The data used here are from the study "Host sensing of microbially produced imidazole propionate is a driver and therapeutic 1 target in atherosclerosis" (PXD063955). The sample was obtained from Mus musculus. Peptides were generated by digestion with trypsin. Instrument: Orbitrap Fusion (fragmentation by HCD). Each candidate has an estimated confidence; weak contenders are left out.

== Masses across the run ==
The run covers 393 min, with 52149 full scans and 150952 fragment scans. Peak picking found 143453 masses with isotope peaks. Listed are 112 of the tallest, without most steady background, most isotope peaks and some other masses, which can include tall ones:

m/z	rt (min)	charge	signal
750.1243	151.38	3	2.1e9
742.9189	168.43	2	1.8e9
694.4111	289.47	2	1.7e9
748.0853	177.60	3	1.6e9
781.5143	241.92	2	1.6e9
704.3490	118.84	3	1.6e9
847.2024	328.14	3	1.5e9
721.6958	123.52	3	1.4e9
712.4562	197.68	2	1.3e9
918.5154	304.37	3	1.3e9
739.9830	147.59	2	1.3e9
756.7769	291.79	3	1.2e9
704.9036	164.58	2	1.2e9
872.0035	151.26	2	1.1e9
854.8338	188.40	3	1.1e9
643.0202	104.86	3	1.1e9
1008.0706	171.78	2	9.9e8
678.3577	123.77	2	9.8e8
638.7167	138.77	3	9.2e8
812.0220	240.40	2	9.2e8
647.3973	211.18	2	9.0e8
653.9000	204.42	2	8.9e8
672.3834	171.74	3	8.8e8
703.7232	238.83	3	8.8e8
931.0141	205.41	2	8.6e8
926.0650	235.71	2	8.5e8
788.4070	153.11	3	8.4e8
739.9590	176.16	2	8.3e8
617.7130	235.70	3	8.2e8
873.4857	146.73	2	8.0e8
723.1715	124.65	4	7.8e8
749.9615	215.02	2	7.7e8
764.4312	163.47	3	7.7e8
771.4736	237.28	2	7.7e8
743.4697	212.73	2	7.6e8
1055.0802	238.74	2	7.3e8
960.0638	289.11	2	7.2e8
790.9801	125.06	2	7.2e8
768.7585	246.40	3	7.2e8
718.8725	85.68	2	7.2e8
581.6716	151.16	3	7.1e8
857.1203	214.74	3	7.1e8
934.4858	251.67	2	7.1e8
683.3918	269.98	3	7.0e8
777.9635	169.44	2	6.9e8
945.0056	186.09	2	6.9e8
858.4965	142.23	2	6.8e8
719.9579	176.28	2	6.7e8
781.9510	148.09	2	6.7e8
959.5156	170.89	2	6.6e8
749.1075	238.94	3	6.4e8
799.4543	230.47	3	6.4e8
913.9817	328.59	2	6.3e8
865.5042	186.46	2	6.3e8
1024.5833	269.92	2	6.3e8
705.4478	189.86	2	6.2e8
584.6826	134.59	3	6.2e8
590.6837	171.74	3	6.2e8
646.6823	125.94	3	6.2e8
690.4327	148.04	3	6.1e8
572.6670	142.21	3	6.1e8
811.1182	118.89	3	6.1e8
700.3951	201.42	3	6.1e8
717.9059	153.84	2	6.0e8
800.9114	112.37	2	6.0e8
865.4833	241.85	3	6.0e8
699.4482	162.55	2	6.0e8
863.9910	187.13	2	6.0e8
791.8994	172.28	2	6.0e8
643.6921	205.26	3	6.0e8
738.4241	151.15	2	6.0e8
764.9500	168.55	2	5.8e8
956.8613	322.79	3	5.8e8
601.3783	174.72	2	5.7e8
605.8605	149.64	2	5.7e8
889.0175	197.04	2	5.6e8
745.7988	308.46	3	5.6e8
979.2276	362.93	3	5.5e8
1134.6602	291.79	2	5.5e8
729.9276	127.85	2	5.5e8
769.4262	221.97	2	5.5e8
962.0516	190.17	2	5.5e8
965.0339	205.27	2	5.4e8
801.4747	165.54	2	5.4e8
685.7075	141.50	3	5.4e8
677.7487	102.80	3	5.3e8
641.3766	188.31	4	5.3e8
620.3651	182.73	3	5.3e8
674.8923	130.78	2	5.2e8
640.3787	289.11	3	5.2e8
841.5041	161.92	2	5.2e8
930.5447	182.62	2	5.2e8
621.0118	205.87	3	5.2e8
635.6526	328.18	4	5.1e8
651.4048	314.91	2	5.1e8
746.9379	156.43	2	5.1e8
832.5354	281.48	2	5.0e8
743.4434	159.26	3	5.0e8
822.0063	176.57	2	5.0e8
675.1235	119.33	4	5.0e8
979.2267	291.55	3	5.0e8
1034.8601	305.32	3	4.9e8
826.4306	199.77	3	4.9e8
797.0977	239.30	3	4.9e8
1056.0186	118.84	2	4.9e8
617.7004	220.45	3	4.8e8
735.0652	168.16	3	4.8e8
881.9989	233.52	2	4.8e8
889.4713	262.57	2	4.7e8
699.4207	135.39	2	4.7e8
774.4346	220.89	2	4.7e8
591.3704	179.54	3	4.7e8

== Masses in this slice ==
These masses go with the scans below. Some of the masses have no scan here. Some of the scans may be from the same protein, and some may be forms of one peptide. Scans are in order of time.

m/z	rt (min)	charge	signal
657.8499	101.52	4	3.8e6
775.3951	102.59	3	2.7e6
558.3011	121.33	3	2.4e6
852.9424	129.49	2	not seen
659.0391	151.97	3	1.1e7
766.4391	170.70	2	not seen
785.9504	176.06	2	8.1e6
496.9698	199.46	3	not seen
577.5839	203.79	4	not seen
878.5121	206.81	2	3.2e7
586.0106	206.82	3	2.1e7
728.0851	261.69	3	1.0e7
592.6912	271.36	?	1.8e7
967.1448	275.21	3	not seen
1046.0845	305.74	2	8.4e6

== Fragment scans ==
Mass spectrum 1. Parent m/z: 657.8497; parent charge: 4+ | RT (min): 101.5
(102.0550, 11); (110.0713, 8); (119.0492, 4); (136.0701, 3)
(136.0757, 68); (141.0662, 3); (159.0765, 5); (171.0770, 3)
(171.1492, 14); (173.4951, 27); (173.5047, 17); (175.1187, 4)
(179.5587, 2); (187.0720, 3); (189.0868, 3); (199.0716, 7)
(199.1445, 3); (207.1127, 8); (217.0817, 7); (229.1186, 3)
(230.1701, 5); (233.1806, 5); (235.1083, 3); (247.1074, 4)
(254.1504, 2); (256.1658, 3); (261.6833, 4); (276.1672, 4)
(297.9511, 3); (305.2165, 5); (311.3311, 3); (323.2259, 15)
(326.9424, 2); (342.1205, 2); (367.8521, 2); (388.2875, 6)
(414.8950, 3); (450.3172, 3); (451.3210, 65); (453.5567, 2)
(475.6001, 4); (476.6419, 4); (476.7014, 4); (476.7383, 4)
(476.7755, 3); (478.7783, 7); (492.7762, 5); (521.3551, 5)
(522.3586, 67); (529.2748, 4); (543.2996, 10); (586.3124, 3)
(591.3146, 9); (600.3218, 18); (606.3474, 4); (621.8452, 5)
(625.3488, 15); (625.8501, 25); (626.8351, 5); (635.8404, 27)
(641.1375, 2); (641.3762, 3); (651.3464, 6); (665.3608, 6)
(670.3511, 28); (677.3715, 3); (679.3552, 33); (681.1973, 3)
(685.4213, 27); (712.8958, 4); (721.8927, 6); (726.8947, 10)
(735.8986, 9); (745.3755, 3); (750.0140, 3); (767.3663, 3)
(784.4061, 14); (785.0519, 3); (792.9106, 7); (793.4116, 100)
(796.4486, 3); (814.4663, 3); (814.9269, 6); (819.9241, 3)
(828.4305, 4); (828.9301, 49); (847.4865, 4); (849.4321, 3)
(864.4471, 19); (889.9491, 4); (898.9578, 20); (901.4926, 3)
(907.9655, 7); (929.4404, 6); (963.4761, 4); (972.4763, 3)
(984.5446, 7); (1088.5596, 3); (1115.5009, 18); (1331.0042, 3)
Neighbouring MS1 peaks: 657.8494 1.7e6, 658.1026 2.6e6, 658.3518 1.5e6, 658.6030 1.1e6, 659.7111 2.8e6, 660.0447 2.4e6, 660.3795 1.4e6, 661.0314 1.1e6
Marked peaks: 451.3210: y1 | 522.3586: y2 | 261.6833: y2^2 | 685.4213: y3 | 814.4663: y4 | 901.4926: y5 | 847.4865: b5 | 984.5446: b6 | 492.7762: b6^2 | 543.2996: b7^2 | 600.3218: b8^2 | 635.8404: b9^2 | 679.3552: b10^2 | 735.8986: b11^2 | 793.4116: b12^2 | 828.9301: b13^2 | 864.4471: b14^2 | 907.9655: b15^2 | 796.4486: y4-18 | 591.3146: b8-18^2 | 626.8351: b9-18^2 | 670.3511: b10-18^2 | 726.8947: b11-18^2 | 784.4061: b12-18^2 | 819.9241: b13-18^2 | 898.9578: b15-18^2 | 963.4761: b16-18^2 | 141.0662: internal AS-18 | 159.0765: internal AS | 187.0720: internal DA | 189.0868: internal SE-28 | 199.0716: internal SE-18 | 207.1127: internal YA-28 | 217.0817: internal SE | 229.1186: internal LD | 235.1083: internal YA | 102.0550: immonium E | 110.0713: immonium H | 136.0757: immonium Y | 305.2165: tag ion
Candidate: (tmtpro)-VDQSLHTNASLDAASEYAK(tmtpro)
Assignment confidence: confident

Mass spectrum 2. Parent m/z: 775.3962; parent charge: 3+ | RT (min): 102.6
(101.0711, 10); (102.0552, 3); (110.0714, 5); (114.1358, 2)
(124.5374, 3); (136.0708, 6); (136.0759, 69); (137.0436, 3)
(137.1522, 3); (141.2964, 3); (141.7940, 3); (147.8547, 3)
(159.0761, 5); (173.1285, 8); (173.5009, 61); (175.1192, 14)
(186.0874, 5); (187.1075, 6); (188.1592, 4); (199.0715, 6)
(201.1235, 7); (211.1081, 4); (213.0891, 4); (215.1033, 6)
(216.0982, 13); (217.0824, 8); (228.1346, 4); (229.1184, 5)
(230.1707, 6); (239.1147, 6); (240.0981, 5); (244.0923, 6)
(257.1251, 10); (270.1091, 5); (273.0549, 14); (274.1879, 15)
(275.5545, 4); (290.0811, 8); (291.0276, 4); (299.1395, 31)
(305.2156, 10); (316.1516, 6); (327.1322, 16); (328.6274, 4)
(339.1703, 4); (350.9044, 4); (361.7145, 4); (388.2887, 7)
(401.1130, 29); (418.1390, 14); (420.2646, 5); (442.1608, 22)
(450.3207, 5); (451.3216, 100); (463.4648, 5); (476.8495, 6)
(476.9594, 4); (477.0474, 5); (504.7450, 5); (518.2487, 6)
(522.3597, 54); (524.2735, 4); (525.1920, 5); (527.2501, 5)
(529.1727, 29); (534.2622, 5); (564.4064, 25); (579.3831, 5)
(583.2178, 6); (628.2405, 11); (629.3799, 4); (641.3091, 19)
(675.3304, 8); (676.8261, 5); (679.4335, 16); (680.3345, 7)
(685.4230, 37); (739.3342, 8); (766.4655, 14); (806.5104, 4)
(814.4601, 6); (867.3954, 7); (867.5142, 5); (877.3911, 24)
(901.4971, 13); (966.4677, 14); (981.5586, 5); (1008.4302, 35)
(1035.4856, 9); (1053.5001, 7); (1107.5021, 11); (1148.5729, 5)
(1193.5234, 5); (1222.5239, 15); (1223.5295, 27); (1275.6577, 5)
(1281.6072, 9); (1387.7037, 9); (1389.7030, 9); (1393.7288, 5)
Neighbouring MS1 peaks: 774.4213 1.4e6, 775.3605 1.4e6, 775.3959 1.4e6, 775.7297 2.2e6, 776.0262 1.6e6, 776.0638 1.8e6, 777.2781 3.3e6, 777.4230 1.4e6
Compared with scan 1, this peptide measures about 304.20 Da lighter. Shared peaks include scan 1's y1, y2, y3, y4 and y5. Shifted by that mass, divided by the ion's charge: scan 1's b6 to 680.3345, b10^2 to 527.2501, b12^2 to 641.3091, b13^2 to 676.8261.
Marked peaks: 451.3216: y1 | 522.3597: y2 | 685.4230: y3 | 814.4601: y4 | 901.4971: y5 | 215.1033: b2 | 680.3345: b6 | 966.4677: b9 | 1053.5001: b10 | 527.2501: b10^2 | 1281.6072: b12 | 641.3091: b12^2 | 676.8261: b13^2 | 1035.4856: b10-18 | 518.2487: b10-18^2 | 1148.5729: b11-18 | 187.1075: a2 | 316.1516: internal SLD | 101.0711: immonium Q | 102.0552: immonium E | 110.0714: immonium H | 136.0759: immonium Y | 305.2156: tag ion
Candidate: VDQSLHTNASLDAASEYAK(tmtpro)
Assignment confidence: confident

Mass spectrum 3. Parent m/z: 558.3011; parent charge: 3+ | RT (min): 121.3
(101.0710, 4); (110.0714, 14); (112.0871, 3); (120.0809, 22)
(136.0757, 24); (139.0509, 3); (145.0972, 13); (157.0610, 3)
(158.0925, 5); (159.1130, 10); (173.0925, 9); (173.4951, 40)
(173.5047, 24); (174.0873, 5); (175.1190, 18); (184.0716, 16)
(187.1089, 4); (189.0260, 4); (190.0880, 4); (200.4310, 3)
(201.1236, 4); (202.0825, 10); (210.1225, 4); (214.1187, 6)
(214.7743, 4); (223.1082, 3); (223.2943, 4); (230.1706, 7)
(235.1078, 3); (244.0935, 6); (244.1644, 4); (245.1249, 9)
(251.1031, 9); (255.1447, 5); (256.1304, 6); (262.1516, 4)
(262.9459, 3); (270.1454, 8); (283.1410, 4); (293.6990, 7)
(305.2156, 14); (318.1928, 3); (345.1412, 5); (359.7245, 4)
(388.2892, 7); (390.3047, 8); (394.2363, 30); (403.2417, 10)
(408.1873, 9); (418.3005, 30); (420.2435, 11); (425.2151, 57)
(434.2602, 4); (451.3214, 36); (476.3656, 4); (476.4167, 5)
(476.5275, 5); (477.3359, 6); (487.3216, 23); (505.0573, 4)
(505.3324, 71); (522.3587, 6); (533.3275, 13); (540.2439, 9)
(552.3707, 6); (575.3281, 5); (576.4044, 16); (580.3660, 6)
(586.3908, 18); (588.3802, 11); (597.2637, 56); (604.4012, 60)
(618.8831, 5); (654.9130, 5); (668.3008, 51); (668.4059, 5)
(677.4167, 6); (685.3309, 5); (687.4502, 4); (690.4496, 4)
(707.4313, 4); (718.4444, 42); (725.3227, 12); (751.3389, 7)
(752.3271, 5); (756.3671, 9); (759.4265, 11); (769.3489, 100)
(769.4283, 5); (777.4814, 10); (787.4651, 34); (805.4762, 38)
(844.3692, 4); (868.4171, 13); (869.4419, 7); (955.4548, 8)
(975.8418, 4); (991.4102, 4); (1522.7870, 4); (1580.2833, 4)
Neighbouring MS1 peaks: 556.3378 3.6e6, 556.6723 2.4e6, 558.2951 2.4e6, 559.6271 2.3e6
Marked peaks: 175.1190: y1 | 262.1516: y2 | 425.2151: y3 | 540.2439: y4 | 597.2637: y5 | 668.3008: y6 | 769.3489: y7 | 868.4171: y8 | 955.4548: y9 | 418.3005: b1 | 505.3324: b2 | 604.4012: b3 | 718.4444: b4 | 805.4762: b5 | 158.0925: y1-17 | 245.1249: y2-17 | 408.1873: y3-17 | 751.3389: y7-18 | 752.3271: y7-17 | 487.3216: b2-18 | 586.3908: b3-18 | 787.4651: b5-18 | 390.3047: a1 | 477.3359: a2 | 576.4044: a3 | 690.4496: a4 | 777.4814: a5 | 145.0972: internal TA-28 | 159.1130: internal SV-28 | 173.0925: internal TA | 174.0873: internal NS-28 | 184.0716: internal NS-18 | 187.1089: internal SV | 201.1236: internal VT | 202.0825: internal NS | 214.1187: internal VN | 223.1082: internal YS-28 | 244.0935: internal AGD | 251.1031: internal YS | 345.1412: internal TAGD | 112.0871: immonium R-17 | 136.0757: immonium Y | 305.2156: tag ion
Candidate: (tmtpro)-LSVNSVTAGDYSR
Assignment confidence: confident

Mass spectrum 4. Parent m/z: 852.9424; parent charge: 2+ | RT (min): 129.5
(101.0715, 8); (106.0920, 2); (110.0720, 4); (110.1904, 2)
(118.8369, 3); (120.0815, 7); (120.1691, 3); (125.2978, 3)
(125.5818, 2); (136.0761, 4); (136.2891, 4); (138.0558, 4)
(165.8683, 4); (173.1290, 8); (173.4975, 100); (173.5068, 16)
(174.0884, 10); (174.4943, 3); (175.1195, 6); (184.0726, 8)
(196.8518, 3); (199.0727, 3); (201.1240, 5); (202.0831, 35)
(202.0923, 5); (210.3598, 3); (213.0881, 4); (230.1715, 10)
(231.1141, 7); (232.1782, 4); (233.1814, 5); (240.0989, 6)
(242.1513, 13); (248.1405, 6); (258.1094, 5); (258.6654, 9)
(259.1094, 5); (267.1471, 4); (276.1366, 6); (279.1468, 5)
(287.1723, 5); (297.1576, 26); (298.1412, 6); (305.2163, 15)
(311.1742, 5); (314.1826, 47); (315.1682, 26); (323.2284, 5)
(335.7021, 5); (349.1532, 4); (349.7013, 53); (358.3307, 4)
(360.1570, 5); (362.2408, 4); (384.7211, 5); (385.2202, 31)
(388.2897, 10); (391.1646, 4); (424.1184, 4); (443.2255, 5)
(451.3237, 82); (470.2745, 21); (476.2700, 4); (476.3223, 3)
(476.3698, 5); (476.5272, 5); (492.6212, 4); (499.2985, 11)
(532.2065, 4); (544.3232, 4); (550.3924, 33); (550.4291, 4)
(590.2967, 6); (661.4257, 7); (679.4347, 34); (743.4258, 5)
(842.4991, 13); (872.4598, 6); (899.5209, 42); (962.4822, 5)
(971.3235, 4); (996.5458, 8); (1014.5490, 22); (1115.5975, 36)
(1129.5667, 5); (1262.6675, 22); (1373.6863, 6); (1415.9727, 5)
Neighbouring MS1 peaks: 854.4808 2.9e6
Marked peaks: 451.3237: y1 | 550.3924: y2 | 679.4347: y3 | 842.4991: y4 | 899.5209: y5 | 1014.5490: y6 | 1115.5975: y7 | 1262.6675: y8 | 202.0831: b2 | 315.1682: b3 | 443.2255: b4 | 590.2967: b5 | 661.4257: y3-18 | 996.5458: y6-18 | 184.0726: b2-18 | 297.1576: b3-18 | 298.1412: b3-17 | 174.0884: a2 | 287.1723: a3 | 173.1290: internal SI-28 | 201.1240: internal SI | 242.1513: internal IQ | 248.1405: internal QF-28 | 276.1366: internal QF | 101.0715: immonium Q | 120.0815: immonium F | 136.0761: immonium Y | 305.2163: tag ion
Candidate: NSIQFTDGYEVK(tmtpro)
Assignment confidence: confident

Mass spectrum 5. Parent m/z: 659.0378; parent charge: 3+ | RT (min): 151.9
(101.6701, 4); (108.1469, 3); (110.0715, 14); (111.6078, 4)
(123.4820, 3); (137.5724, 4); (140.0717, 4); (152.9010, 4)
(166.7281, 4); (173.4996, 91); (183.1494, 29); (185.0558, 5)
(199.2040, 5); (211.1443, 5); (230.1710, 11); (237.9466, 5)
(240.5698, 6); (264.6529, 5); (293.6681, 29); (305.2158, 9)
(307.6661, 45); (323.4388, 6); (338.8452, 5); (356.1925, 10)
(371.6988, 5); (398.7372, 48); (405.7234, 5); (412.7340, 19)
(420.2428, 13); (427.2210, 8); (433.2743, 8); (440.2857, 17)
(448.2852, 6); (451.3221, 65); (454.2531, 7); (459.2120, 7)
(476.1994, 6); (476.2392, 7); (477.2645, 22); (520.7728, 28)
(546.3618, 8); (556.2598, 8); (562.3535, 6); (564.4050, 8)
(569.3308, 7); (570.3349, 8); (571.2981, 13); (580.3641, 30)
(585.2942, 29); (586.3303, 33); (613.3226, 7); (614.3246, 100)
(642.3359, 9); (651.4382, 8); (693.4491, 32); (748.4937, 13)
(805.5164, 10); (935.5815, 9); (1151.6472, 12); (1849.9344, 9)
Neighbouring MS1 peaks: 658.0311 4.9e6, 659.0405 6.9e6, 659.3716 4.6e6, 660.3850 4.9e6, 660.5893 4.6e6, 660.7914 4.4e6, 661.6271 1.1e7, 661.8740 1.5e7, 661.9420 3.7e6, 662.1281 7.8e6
Marked peaks: 451.3221: y1 | 580.3641: y2 | 693.4491: y3 | 935.5815: y5 | 1151.6472: y7 | 420.2428: b1 | 477.2645: b2 | 614.3246: b3 | 307.6661: b3^2 | 356.1925: b4^2 | 412.7340: b5^2 | 520.7728: b7^2 | 585.2942: b8^2 | 562.3535: y2-18 | 454.2531: b6-18^2 | 586.3303: a3 | 183.1494: internal PI-28 | 211.1443: internal PI | 427.2210: internal PITD | 459.2120: internal ITDE | 556.2598: internal PITDE | 110.0715: immonium H | 305.2158: tag ion
Candidate: (tmtpro)-DGHPITDELLEK(tmtpro)
Assignment confidence: confident

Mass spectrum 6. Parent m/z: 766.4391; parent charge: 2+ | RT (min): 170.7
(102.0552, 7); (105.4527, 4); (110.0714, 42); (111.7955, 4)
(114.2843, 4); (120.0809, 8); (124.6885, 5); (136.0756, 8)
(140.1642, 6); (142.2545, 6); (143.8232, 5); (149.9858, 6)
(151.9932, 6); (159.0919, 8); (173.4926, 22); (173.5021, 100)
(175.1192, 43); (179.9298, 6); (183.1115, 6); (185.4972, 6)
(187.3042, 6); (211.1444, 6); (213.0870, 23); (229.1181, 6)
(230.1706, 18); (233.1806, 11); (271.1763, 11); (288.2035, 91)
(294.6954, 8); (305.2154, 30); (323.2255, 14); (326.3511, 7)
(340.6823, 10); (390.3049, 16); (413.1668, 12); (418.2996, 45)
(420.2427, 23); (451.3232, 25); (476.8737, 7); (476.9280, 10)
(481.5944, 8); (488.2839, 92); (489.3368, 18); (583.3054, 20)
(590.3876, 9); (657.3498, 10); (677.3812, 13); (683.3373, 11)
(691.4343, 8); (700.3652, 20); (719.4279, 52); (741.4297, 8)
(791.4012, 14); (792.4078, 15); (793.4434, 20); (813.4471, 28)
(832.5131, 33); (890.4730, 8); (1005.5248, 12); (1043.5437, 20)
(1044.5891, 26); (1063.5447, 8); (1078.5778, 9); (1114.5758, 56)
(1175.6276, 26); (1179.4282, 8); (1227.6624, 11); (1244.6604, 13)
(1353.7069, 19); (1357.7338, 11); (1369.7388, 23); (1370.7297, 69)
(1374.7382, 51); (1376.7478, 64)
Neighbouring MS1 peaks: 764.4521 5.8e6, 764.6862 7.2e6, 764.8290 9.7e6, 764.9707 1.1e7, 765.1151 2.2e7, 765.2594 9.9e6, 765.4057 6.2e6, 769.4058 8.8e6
Marked peaks: 175.1192: y1 | 288.2035: y2 | 488.2839: y4 | 700.3652: y6 | 813.4471: y7 | 1043.5437: y9 | 1114.5758: y10 | 418.2996: b1 | 489.3368: b2 | 590.3876: b3 | 719.4279: b4 | 832.5131: b5 | 1044.5891: b7 | 1244.6604: b9 | 271.1763: y2-17 | 683.3373: y6-17 | 390.3049: a1 | 691.4343: a4 | 413.1668: internal PDAE | 102.0552: immonium E | 305.2154: tag ion
Candidate: (tmtpro)-LATELPDAELR
Assignment confidence: confident

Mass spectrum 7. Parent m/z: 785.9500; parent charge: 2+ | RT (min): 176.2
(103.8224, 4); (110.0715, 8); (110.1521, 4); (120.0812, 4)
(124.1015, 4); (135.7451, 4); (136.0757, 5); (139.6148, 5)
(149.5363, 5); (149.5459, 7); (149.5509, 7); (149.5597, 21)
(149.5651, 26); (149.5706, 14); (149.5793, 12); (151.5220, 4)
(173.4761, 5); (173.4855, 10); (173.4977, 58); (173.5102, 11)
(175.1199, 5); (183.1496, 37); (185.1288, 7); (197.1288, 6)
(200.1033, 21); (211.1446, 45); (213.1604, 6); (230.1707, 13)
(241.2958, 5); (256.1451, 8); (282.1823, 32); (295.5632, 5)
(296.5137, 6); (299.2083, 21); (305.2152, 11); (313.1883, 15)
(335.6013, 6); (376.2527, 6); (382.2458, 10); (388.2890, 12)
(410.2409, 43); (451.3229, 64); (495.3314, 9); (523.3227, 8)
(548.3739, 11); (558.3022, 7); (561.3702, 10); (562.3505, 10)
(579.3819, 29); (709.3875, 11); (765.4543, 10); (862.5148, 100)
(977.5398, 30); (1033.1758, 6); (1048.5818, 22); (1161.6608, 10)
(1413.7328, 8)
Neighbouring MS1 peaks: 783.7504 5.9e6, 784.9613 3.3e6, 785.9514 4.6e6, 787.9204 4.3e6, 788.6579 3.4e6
Marked peaks: 451.3229: y1 | 579.3819: y2 | 765.4543: y3 | 862.5148: y4 | 977.5398: y5 | 1048.5818: y6 | 1161.6608: y7 | 211.1446: b2 | 282.1823: b3 | 410.2409: b4 | 523.3227: b5 | 709.3875: b7 | 561.3702: y2-18 | 562.3505: y2-17 | 183.1496: a2 | 382.2458: a4 | 495.3314: a5 | 185.1288: internal LA | 200.1033: internal AQ | 313.1883: internal LAQ | 305.2152: tag ion
Candidate: PLAQLADPWQK(tmtpro)
Assignment confidence: confident

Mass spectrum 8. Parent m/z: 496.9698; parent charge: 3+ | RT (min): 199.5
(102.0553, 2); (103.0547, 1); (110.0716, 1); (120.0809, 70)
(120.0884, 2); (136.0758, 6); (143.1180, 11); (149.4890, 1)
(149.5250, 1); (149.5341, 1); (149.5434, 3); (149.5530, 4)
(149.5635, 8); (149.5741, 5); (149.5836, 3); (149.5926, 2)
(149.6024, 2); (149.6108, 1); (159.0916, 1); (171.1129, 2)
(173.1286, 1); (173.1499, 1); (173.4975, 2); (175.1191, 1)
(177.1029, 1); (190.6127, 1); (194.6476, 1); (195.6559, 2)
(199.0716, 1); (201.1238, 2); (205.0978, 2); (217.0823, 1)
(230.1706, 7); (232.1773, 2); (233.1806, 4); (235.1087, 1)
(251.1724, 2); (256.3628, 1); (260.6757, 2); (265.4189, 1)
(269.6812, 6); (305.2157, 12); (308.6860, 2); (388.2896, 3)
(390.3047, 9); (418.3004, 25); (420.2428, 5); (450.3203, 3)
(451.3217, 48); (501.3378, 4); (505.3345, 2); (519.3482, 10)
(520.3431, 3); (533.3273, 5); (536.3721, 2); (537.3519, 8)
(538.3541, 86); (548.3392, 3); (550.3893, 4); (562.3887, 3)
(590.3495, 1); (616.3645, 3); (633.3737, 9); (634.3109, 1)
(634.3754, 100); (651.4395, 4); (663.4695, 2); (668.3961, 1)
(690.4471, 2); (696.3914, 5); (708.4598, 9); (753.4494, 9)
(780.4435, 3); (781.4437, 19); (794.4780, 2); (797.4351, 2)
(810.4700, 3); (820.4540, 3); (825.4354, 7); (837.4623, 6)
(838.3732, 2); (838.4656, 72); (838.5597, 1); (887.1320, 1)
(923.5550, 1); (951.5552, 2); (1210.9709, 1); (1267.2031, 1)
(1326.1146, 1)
Marked peaks: 451.3217: y1 | 538.3541: y2 | 269.6812: y2^2 | 651.4395: y3 | 708.4598: y4 | 418.3004: b1 | 519.3482: b2 | 634.3754: b3 | 781.4437: b4 | 838.4656: b5 | 951.5552: b6 | 520.3431: y2-18 | 260.6757: y2-18^2 | 690.4471: y4-18 | 501.3378: b2-18 | 616.3645: b3-18 | 820.4540: b5-18 | 390.3047: a1 | 753.4494: a4 | 810.4700: a5 | 923.5550: a6 | 143.1180: internal GL-28 | 171.1129: internal GL | 173.1286: internal LS-28 | 177.1029: internal FG-28 | 199.0716: internal TD-18 | 201.1238: internal LS | 205.0978: internal FG | 217.0823: internal TD | 120.0809: immonium F | 305.2157: tag ion
Candidate: (tmtpro)-LTDFGLSK(tmtpro)
Assignment confidence: likely
Runners-up: (tmtpro)-ITDFGLSK(tmtpro), unlikely
The I/L forms fit the peaks equally well.

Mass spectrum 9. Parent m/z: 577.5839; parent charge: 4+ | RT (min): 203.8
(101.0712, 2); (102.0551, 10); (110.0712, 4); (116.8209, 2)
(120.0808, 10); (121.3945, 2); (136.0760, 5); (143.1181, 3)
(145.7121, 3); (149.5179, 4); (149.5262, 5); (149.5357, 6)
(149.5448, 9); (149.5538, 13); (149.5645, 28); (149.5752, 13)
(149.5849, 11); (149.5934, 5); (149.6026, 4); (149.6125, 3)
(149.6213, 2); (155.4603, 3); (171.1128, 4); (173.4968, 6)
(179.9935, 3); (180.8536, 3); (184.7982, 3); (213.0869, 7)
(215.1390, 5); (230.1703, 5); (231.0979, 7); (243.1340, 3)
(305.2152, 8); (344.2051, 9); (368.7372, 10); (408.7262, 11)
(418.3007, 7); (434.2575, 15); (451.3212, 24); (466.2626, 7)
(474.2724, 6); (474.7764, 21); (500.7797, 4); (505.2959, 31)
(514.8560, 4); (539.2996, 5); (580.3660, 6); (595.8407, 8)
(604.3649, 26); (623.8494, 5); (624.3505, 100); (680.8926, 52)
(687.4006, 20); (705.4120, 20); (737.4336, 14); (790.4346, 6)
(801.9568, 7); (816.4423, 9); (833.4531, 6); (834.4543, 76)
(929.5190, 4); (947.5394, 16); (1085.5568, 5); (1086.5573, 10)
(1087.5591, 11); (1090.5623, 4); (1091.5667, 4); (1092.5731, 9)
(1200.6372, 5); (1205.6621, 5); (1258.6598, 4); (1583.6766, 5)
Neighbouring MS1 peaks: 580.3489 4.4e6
Marked peaks: 451.3212: y1 | 580.3660: y2 | 368.7372: y3^2 | 474.7764: y5^2 | 539.2996: y6^2 | 595.8407: y7^2 | 624.3505: y8^2 | 680.8926: y9^2 | 737.4336: y10^2 | 801.9568: y11^2 | 434.2575: b1 | 505.2959: b2 | 604.3649: b3 | 705.4120: b4 | 834.4543: b5 | 947.5394: b6 | 466.2626: y5-17^2 | 687.4006: b4-18 | 816.4423: b5-18 | 143.1181: internal AV-28 | 171.1128: internal AV | 213.0869: internal PD | 215.1390: internal EI-28 | 231.0979: internal TE | 243.1340: internal EI | 102.0551: immonium E | 305.2152: tag ion
Candidate: (tmtpro)-EAVTEILGIEPDREK(tmtpro)
Assignment confidence: confident

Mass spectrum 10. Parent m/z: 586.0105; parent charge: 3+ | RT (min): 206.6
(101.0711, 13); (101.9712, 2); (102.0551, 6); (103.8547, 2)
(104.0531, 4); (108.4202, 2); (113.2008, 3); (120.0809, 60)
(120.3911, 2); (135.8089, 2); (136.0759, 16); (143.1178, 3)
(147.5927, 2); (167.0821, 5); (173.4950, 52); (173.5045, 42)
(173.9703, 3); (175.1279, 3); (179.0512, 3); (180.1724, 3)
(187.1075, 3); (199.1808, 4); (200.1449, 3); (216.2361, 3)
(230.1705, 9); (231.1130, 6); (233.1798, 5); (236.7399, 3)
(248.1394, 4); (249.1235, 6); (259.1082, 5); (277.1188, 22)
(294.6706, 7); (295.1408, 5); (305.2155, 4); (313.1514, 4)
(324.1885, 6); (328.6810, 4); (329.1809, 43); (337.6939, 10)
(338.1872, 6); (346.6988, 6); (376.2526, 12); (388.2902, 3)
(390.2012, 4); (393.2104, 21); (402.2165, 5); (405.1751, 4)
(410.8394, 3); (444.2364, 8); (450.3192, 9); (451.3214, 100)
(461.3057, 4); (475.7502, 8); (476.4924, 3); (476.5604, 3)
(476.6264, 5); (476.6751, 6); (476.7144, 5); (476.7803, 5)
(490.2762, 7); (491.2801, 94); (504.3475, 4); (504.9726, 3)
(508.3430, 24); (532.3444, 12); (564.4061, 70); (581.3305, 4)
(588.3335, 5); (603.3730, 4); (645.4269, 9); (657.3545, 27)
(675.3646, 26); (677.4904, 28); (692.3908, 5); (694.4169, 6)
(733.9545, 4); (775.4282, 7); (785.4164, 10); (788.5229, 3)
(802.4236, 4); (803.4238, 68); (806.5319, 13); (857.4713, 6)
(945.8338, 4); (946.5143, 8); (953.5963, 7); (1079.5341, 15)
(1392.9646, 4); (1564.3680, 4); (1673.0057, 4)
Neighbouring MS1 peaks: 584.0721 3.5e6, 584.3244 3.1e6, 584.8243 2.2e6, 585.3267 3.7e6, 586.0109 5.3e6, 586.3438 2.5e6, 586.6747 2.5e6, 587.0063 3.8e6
Marked peaks: 451.3214: y1 | 564.4061: y2 | 677.4904: y3 | 806.5319: y4 | 953.5963: y5 | 376.2526: b1 | 491.2801: b2 | 588.3335: b3 | 675.3646: b4 | 803.4238: b5 | 1079.5341: b7 | 788.5229: y4-18 | 657.3545: b4-18 | 785.4164: b5-18 | 775.4282: a5 | 249.1235: internal FE-28 | 259.1082: internal FE-18 | 277.1188: internal FE | 295.1408: internal PSQ-18 | 313.1514: internal PSQ | 390.2012: internal FEL | 405.1751: internal QFE | 101.0711: immonium Q | 102.0551: immonium E | 120.0809: immonium F | 305.2155: tag ion
Candidate: (tmtpro)-ADPSQFELLK(tmtpro)
Assignment confidence: confident

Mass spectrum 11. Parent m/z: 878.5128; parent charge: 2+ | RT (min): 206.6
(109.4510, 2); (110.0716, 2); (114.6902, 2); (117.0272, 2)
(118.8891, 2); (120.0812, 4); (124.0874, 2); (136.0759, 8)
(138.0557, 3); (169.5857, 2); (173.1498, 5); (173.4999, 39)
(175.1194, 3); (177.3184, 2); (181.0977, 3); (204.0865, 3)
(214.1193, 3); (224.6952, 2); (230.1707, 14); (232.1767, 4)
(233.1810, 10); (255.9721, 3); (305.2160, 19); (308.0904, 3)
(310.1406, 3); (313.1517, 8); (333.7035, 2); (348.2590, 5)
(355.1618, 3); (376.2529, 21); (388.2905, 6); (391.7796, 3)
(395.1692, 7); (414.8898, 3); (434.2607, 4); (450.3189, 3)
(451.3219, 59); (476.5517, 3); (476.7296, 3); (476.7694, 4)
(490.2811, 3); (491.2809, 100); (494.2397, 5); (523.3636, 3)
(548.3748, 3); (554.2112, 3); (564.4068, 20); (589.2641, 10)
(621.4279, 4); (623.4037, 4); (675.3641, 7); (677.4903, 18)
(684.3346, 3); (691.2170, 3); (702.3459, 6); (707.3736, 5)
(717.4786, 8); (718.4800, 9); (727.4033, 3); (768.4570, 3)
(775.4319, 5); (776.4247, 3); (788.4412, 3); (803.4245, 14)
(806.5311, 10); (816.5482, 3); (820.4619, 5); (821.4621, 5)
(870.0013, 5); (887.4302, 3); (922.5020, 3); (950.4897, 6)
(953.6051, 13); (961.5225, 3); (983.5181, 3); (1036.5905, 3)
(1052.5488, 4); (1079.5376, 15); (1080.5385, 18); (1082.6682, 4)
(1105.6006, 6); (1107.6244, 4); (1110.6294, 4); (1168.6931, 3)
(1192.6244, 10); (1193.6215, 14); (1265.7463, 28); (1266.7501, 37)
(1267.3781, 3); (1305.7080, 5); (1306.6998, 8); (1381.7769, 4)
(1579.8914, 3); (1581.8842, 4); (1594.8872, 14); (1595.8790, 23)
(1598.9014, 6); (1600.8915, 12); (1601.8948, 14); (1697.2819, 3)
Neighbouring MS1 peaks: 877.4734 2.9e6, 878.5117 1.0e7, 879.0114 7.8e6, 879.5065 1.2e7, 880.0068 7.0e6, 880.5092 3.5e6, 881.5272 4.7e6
Same neutral mass as scan 10, in a different charge state and at about the same time. The peaks in common include that scan's b4, b5, b7, y1, y2, y3, y4 and y5.
Marked peaks: 451.3219: y1 | 564.4068: y2 | 677.4903: y3 | 806.5311: y4 | 953.6051: y5 | 1168.6931: y7 | 1265.7463: y8 | 376.2529: b1 | 491.2809: b2 | 675.3641: b4 | 803.4245: b5 | 950.4897: b6 | 1079.5376: b7 | 1192.6244: b8 | 1305.7080: b9 | 348.2590: a1 | 775.4319: a5 | 922.5020: a6 | 870.0013: precursor-17^2 | 313.1517: internal PSQ | 589.2641: internal PSQFE | 702.3459: internal PSQFEL | 120.0812: immonium F | 305.2160: tag ion | 1080.5385: b7 13C | 1193.6215: b8 13C | 1266.7501: y8 13C
Candidate: (tmtpro)-ADPSQFELLK(tmtpro)
Assignment confidence: confident

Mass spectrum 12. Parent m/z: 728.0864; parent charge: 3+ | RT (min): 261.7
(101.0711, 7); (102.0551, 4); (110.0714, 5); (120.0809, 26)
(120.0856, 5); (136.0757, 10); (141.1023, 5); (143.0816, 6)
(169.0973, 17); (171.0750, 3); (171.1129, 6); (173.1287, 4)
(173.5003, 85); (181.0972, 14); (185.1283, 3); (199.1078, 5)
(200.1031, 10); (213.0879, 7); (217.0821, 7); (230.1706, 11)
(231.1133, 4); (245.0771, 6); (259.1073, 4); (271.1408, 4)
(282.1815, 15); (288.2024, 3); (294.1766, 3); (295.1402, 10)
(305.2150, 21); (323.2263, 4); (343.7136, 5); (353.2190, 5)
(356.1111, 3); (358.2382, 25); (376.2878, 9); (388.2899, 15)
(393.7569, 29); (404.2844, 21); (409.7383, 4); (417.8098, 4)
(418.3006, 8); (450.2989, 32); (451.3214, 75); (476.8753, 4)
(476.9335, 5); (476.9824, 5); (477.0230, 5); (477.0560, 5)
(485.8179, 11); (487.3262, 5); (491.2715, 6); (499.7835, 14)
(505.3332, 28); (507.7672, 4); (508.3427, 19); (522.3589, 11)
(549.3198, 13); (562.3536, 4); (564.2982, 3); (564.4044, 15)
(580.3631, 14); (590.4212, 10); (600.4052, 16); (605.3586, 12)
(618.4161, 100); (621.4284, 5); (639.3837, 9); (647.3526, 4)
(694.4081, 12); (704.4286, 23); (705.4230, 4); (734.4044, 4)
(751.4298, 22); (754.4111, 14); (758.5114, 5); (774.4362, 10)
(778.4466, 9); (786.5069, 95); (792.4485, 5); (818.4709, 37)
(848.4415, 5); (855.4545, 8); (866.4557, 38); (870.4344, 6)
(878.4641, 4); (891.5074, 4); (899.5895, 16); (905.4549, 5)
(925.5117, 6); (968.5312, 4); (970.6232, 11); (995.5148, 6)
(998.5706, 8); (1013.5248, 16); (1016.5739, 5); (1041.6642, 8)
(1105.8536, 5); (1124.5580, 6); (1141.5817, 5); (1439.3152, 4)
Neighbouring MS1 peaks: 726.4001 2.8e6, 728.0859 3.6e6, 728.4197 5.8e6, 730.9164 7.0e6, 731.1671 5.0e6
Marked peaks: 451.3214: y1 | 508.3427: y2 | 639.3837: y3 | 754.4111: y4 | 855.4545: y5 | 404.2844: b1 | 605.3586: b3 | 704.4286: b4 | 818.4709: b5 | 1016.5739: b7 | 998.5706: b7-18 | 376.2878: a1 | 305.2150: tag ion
Candidate: (tmtpro)-VNSVNPTVVLTDMGK(tmtpro)
Assignment confidence: confident
Another precursor seems to contribute: (tmtpro)-VTIPALAAQFNGNEK(tmtpro) (3+, m/z 727.76): 505.3332: b2 | 580.3631: y2 | 618.4161: b3 | 694.4081: y3 | 751.4298: y4 | 786.5069: b5 | 899.5895: b6 | 970.6232: b7 | 1041.6642: b8

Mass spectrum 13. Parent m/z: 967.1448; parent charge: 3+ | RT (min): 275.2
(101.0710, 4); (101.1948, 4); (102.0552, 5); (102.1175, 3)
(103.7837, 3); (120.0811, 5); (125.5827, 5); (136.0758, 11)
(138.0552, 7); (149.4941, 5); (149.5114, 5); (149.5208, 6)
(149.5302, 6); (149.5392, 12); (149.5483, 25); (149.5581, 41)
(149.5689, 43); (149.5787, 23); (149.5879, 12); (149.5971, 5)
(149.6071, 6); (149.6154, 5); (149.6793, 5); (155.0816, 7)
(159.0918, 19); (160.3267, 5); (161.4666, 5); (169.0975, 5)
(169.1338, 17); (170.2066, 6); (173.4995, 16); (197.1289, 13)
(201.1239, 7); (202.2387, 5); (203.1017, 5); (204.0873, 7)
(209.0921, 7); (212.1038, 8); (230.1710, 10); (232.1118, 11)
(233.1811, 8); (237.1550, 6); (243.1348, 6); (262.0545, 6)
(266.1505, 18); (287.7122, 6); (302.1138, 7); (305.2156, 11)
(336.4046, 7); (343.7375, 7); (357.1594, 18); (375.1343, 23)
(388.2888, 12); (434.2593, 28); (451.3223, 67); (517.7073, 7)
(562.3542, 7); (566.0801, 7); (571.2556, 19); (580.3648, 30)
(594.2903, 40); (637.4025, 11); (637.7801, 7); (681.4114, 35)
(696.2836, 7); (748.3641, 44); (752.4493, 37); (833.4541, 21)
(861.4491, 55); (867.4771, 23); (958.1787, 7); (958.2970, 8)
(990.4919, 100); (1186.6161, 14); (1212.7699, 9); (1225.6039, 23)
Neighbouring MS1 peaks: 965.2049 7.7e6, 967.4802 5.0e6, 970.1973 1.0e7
Marked peaks: 451.3223: y1 | 580.3648: y2 | 681.4114: y3 | 752.4493: y4 | 867.4771: y5 | 1225.6039: y8 | 434.2593: b1 | 594.2903: b2 | 748.3641: b4 | 861.4491: b5 | 990.4919: b6 | 1186.6161: b8 | 562.3542: y2-18 | 833.4541: a5 | 155.0816: internal PG | 169.1338: internal PV-28 | 197.1289: internal PV | 243.1348: internal IE | 302.1138: internal DW | 357.1594: internal PVC(cam) | 375.1343: internal C(cam)VD | 571.2556: internal PVC(cam)VD | 102.0552: immonium E | 159.0918: immonium W | 305.2156: tag ion
Candidate: (tmtpro)-EC(cam)PGIEPVC(cam)VDLGDWDATEK(tmtpro) as its M+1 isotope
Assignment confidence: confident

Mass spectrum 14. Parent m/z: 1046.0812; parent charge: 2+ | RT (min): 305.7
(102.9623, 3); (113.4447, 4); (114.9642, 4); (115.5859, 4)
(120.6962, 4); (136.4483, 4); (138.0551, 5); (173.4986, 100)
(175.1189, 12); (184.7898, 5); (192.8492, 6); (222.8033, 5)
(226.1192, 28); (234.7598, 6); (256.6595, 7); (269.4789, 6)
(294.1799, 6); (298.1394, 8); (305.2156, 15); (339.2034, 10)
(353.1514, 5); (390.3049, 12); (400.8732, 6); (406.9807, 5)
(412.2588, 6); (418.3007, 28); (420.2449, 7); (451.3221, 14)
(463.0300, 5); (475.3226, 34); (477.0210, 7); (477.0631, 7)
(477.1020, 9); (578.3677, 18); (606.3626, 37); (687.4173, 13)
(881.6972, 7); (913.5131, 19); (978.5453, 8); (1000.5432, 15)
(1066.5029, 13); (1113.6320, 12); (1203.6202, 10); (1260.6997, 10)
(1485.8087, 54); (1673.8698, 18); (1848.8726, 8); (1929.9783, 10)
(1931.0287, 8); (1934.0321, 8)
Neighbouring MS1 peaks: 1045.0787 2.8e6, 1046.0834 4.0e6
Marked peaks: 175.1189: y1 | 687.4173: y6 | 913.5131: y8 | 1000.5432: y9 | 1113.6320: y10 | 1260.6997: y11 | 1485.8087: y13 | 1673.8698: y15 | 418.3007: b1 | 475.3226: b2 | 606.3626: b3 | 978.5453: b6 | 390.3049: a1 | 578.3677: a3 | 226.1192: internal PQ | 298.1394: internal PEA | 305.2156: tag ion
Candidate: (tmtpro)-LGMPQFLSPEAQSLLR
Assignment confidence: confident

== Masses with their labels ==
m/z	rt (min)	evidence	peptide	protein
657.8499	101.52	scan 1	(tmtpro)-VDQSLHTNASLDAASEYAK(tmtpro)	Nln
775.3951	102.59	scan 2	VDQSLHTNASLDAASEYAK(tmtpro)	Nln
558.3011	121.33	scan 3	(tmtpro)-LSVNSVTAGDYSR	Tsn
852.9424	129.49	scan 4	NSIQFTDGYEVK(tmtpro)	Rps6ka3
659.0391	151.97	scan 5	(tmtpro)-DGHPITDELLEK(tmtpro)	Nln
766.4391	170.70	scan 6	(tmtpro)-LATELPDAELR	Cul5
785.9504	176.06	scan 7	PLAQLADPWQK(tmtpro)	Rps6ka3
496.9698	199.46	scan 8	(tmtpro)-LTDFGLSK(tmtpro) (I or L uncertain)	Rps6ka3 (or a close relative)
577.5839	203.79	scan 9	(tmtpro)-EAVTEILGIEPDREK(tmtpro)	Tsn
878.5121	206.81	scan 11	(tmtpro)-ADPSQFELLK(tmtpro)	Rps6ka3 (or a close relative)
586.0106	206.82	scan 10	(tmtpro)-ADPSQFELLK(tmtpro)	Rps6ka3 (or a close relative)
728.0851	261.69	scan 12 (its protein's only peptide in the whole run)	(tmtpro)-VNSVNPTVVLTDMGK(tmtpro)	Cbr2 (rests on one peptide)
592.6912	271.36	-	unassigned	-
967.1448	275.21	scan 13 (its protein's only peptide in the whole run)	(tmtpro)-EC(cam)PGIEPVC(cam)VDLGDWDATEK(tmtpro) as its M+1 isotope	Cbr2 (rests on one peptide)
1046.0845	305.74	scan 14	(tmtpro)-LGMPQFLSPEAQSLLR	Rps6ka3

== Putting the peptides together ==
- Scans 1, 2 and 5: 2 peptides of Neurolysin, mitochondrial (Nln, Q91YP2). These scans cover residues 551-562 and 584-602 of its 704 residues.
- Scans 3 and 9: 2 peptides of Translin (Tsn, Q62348). These scans cover residues 117-131 and 154-166 of its 228 residues.
- Scans 4, 7, 8, 10, 11 and 14: 5 peptides of Ribosomal protein S6 kinase alpha-3 (Rps6ka3, P18654). These scans cover residues 2-12, 63-72, 209-216, 285-300 and 414-425 of its 740 residues. 2 of the peptides could also come from a close relative.
- Scans 12 and 13: 2 peptides of Carbonyl reductase [NADPH] 2 (Cbr2, P08074). These scans cover residues 50-69 and 174-188 of its 244 residues.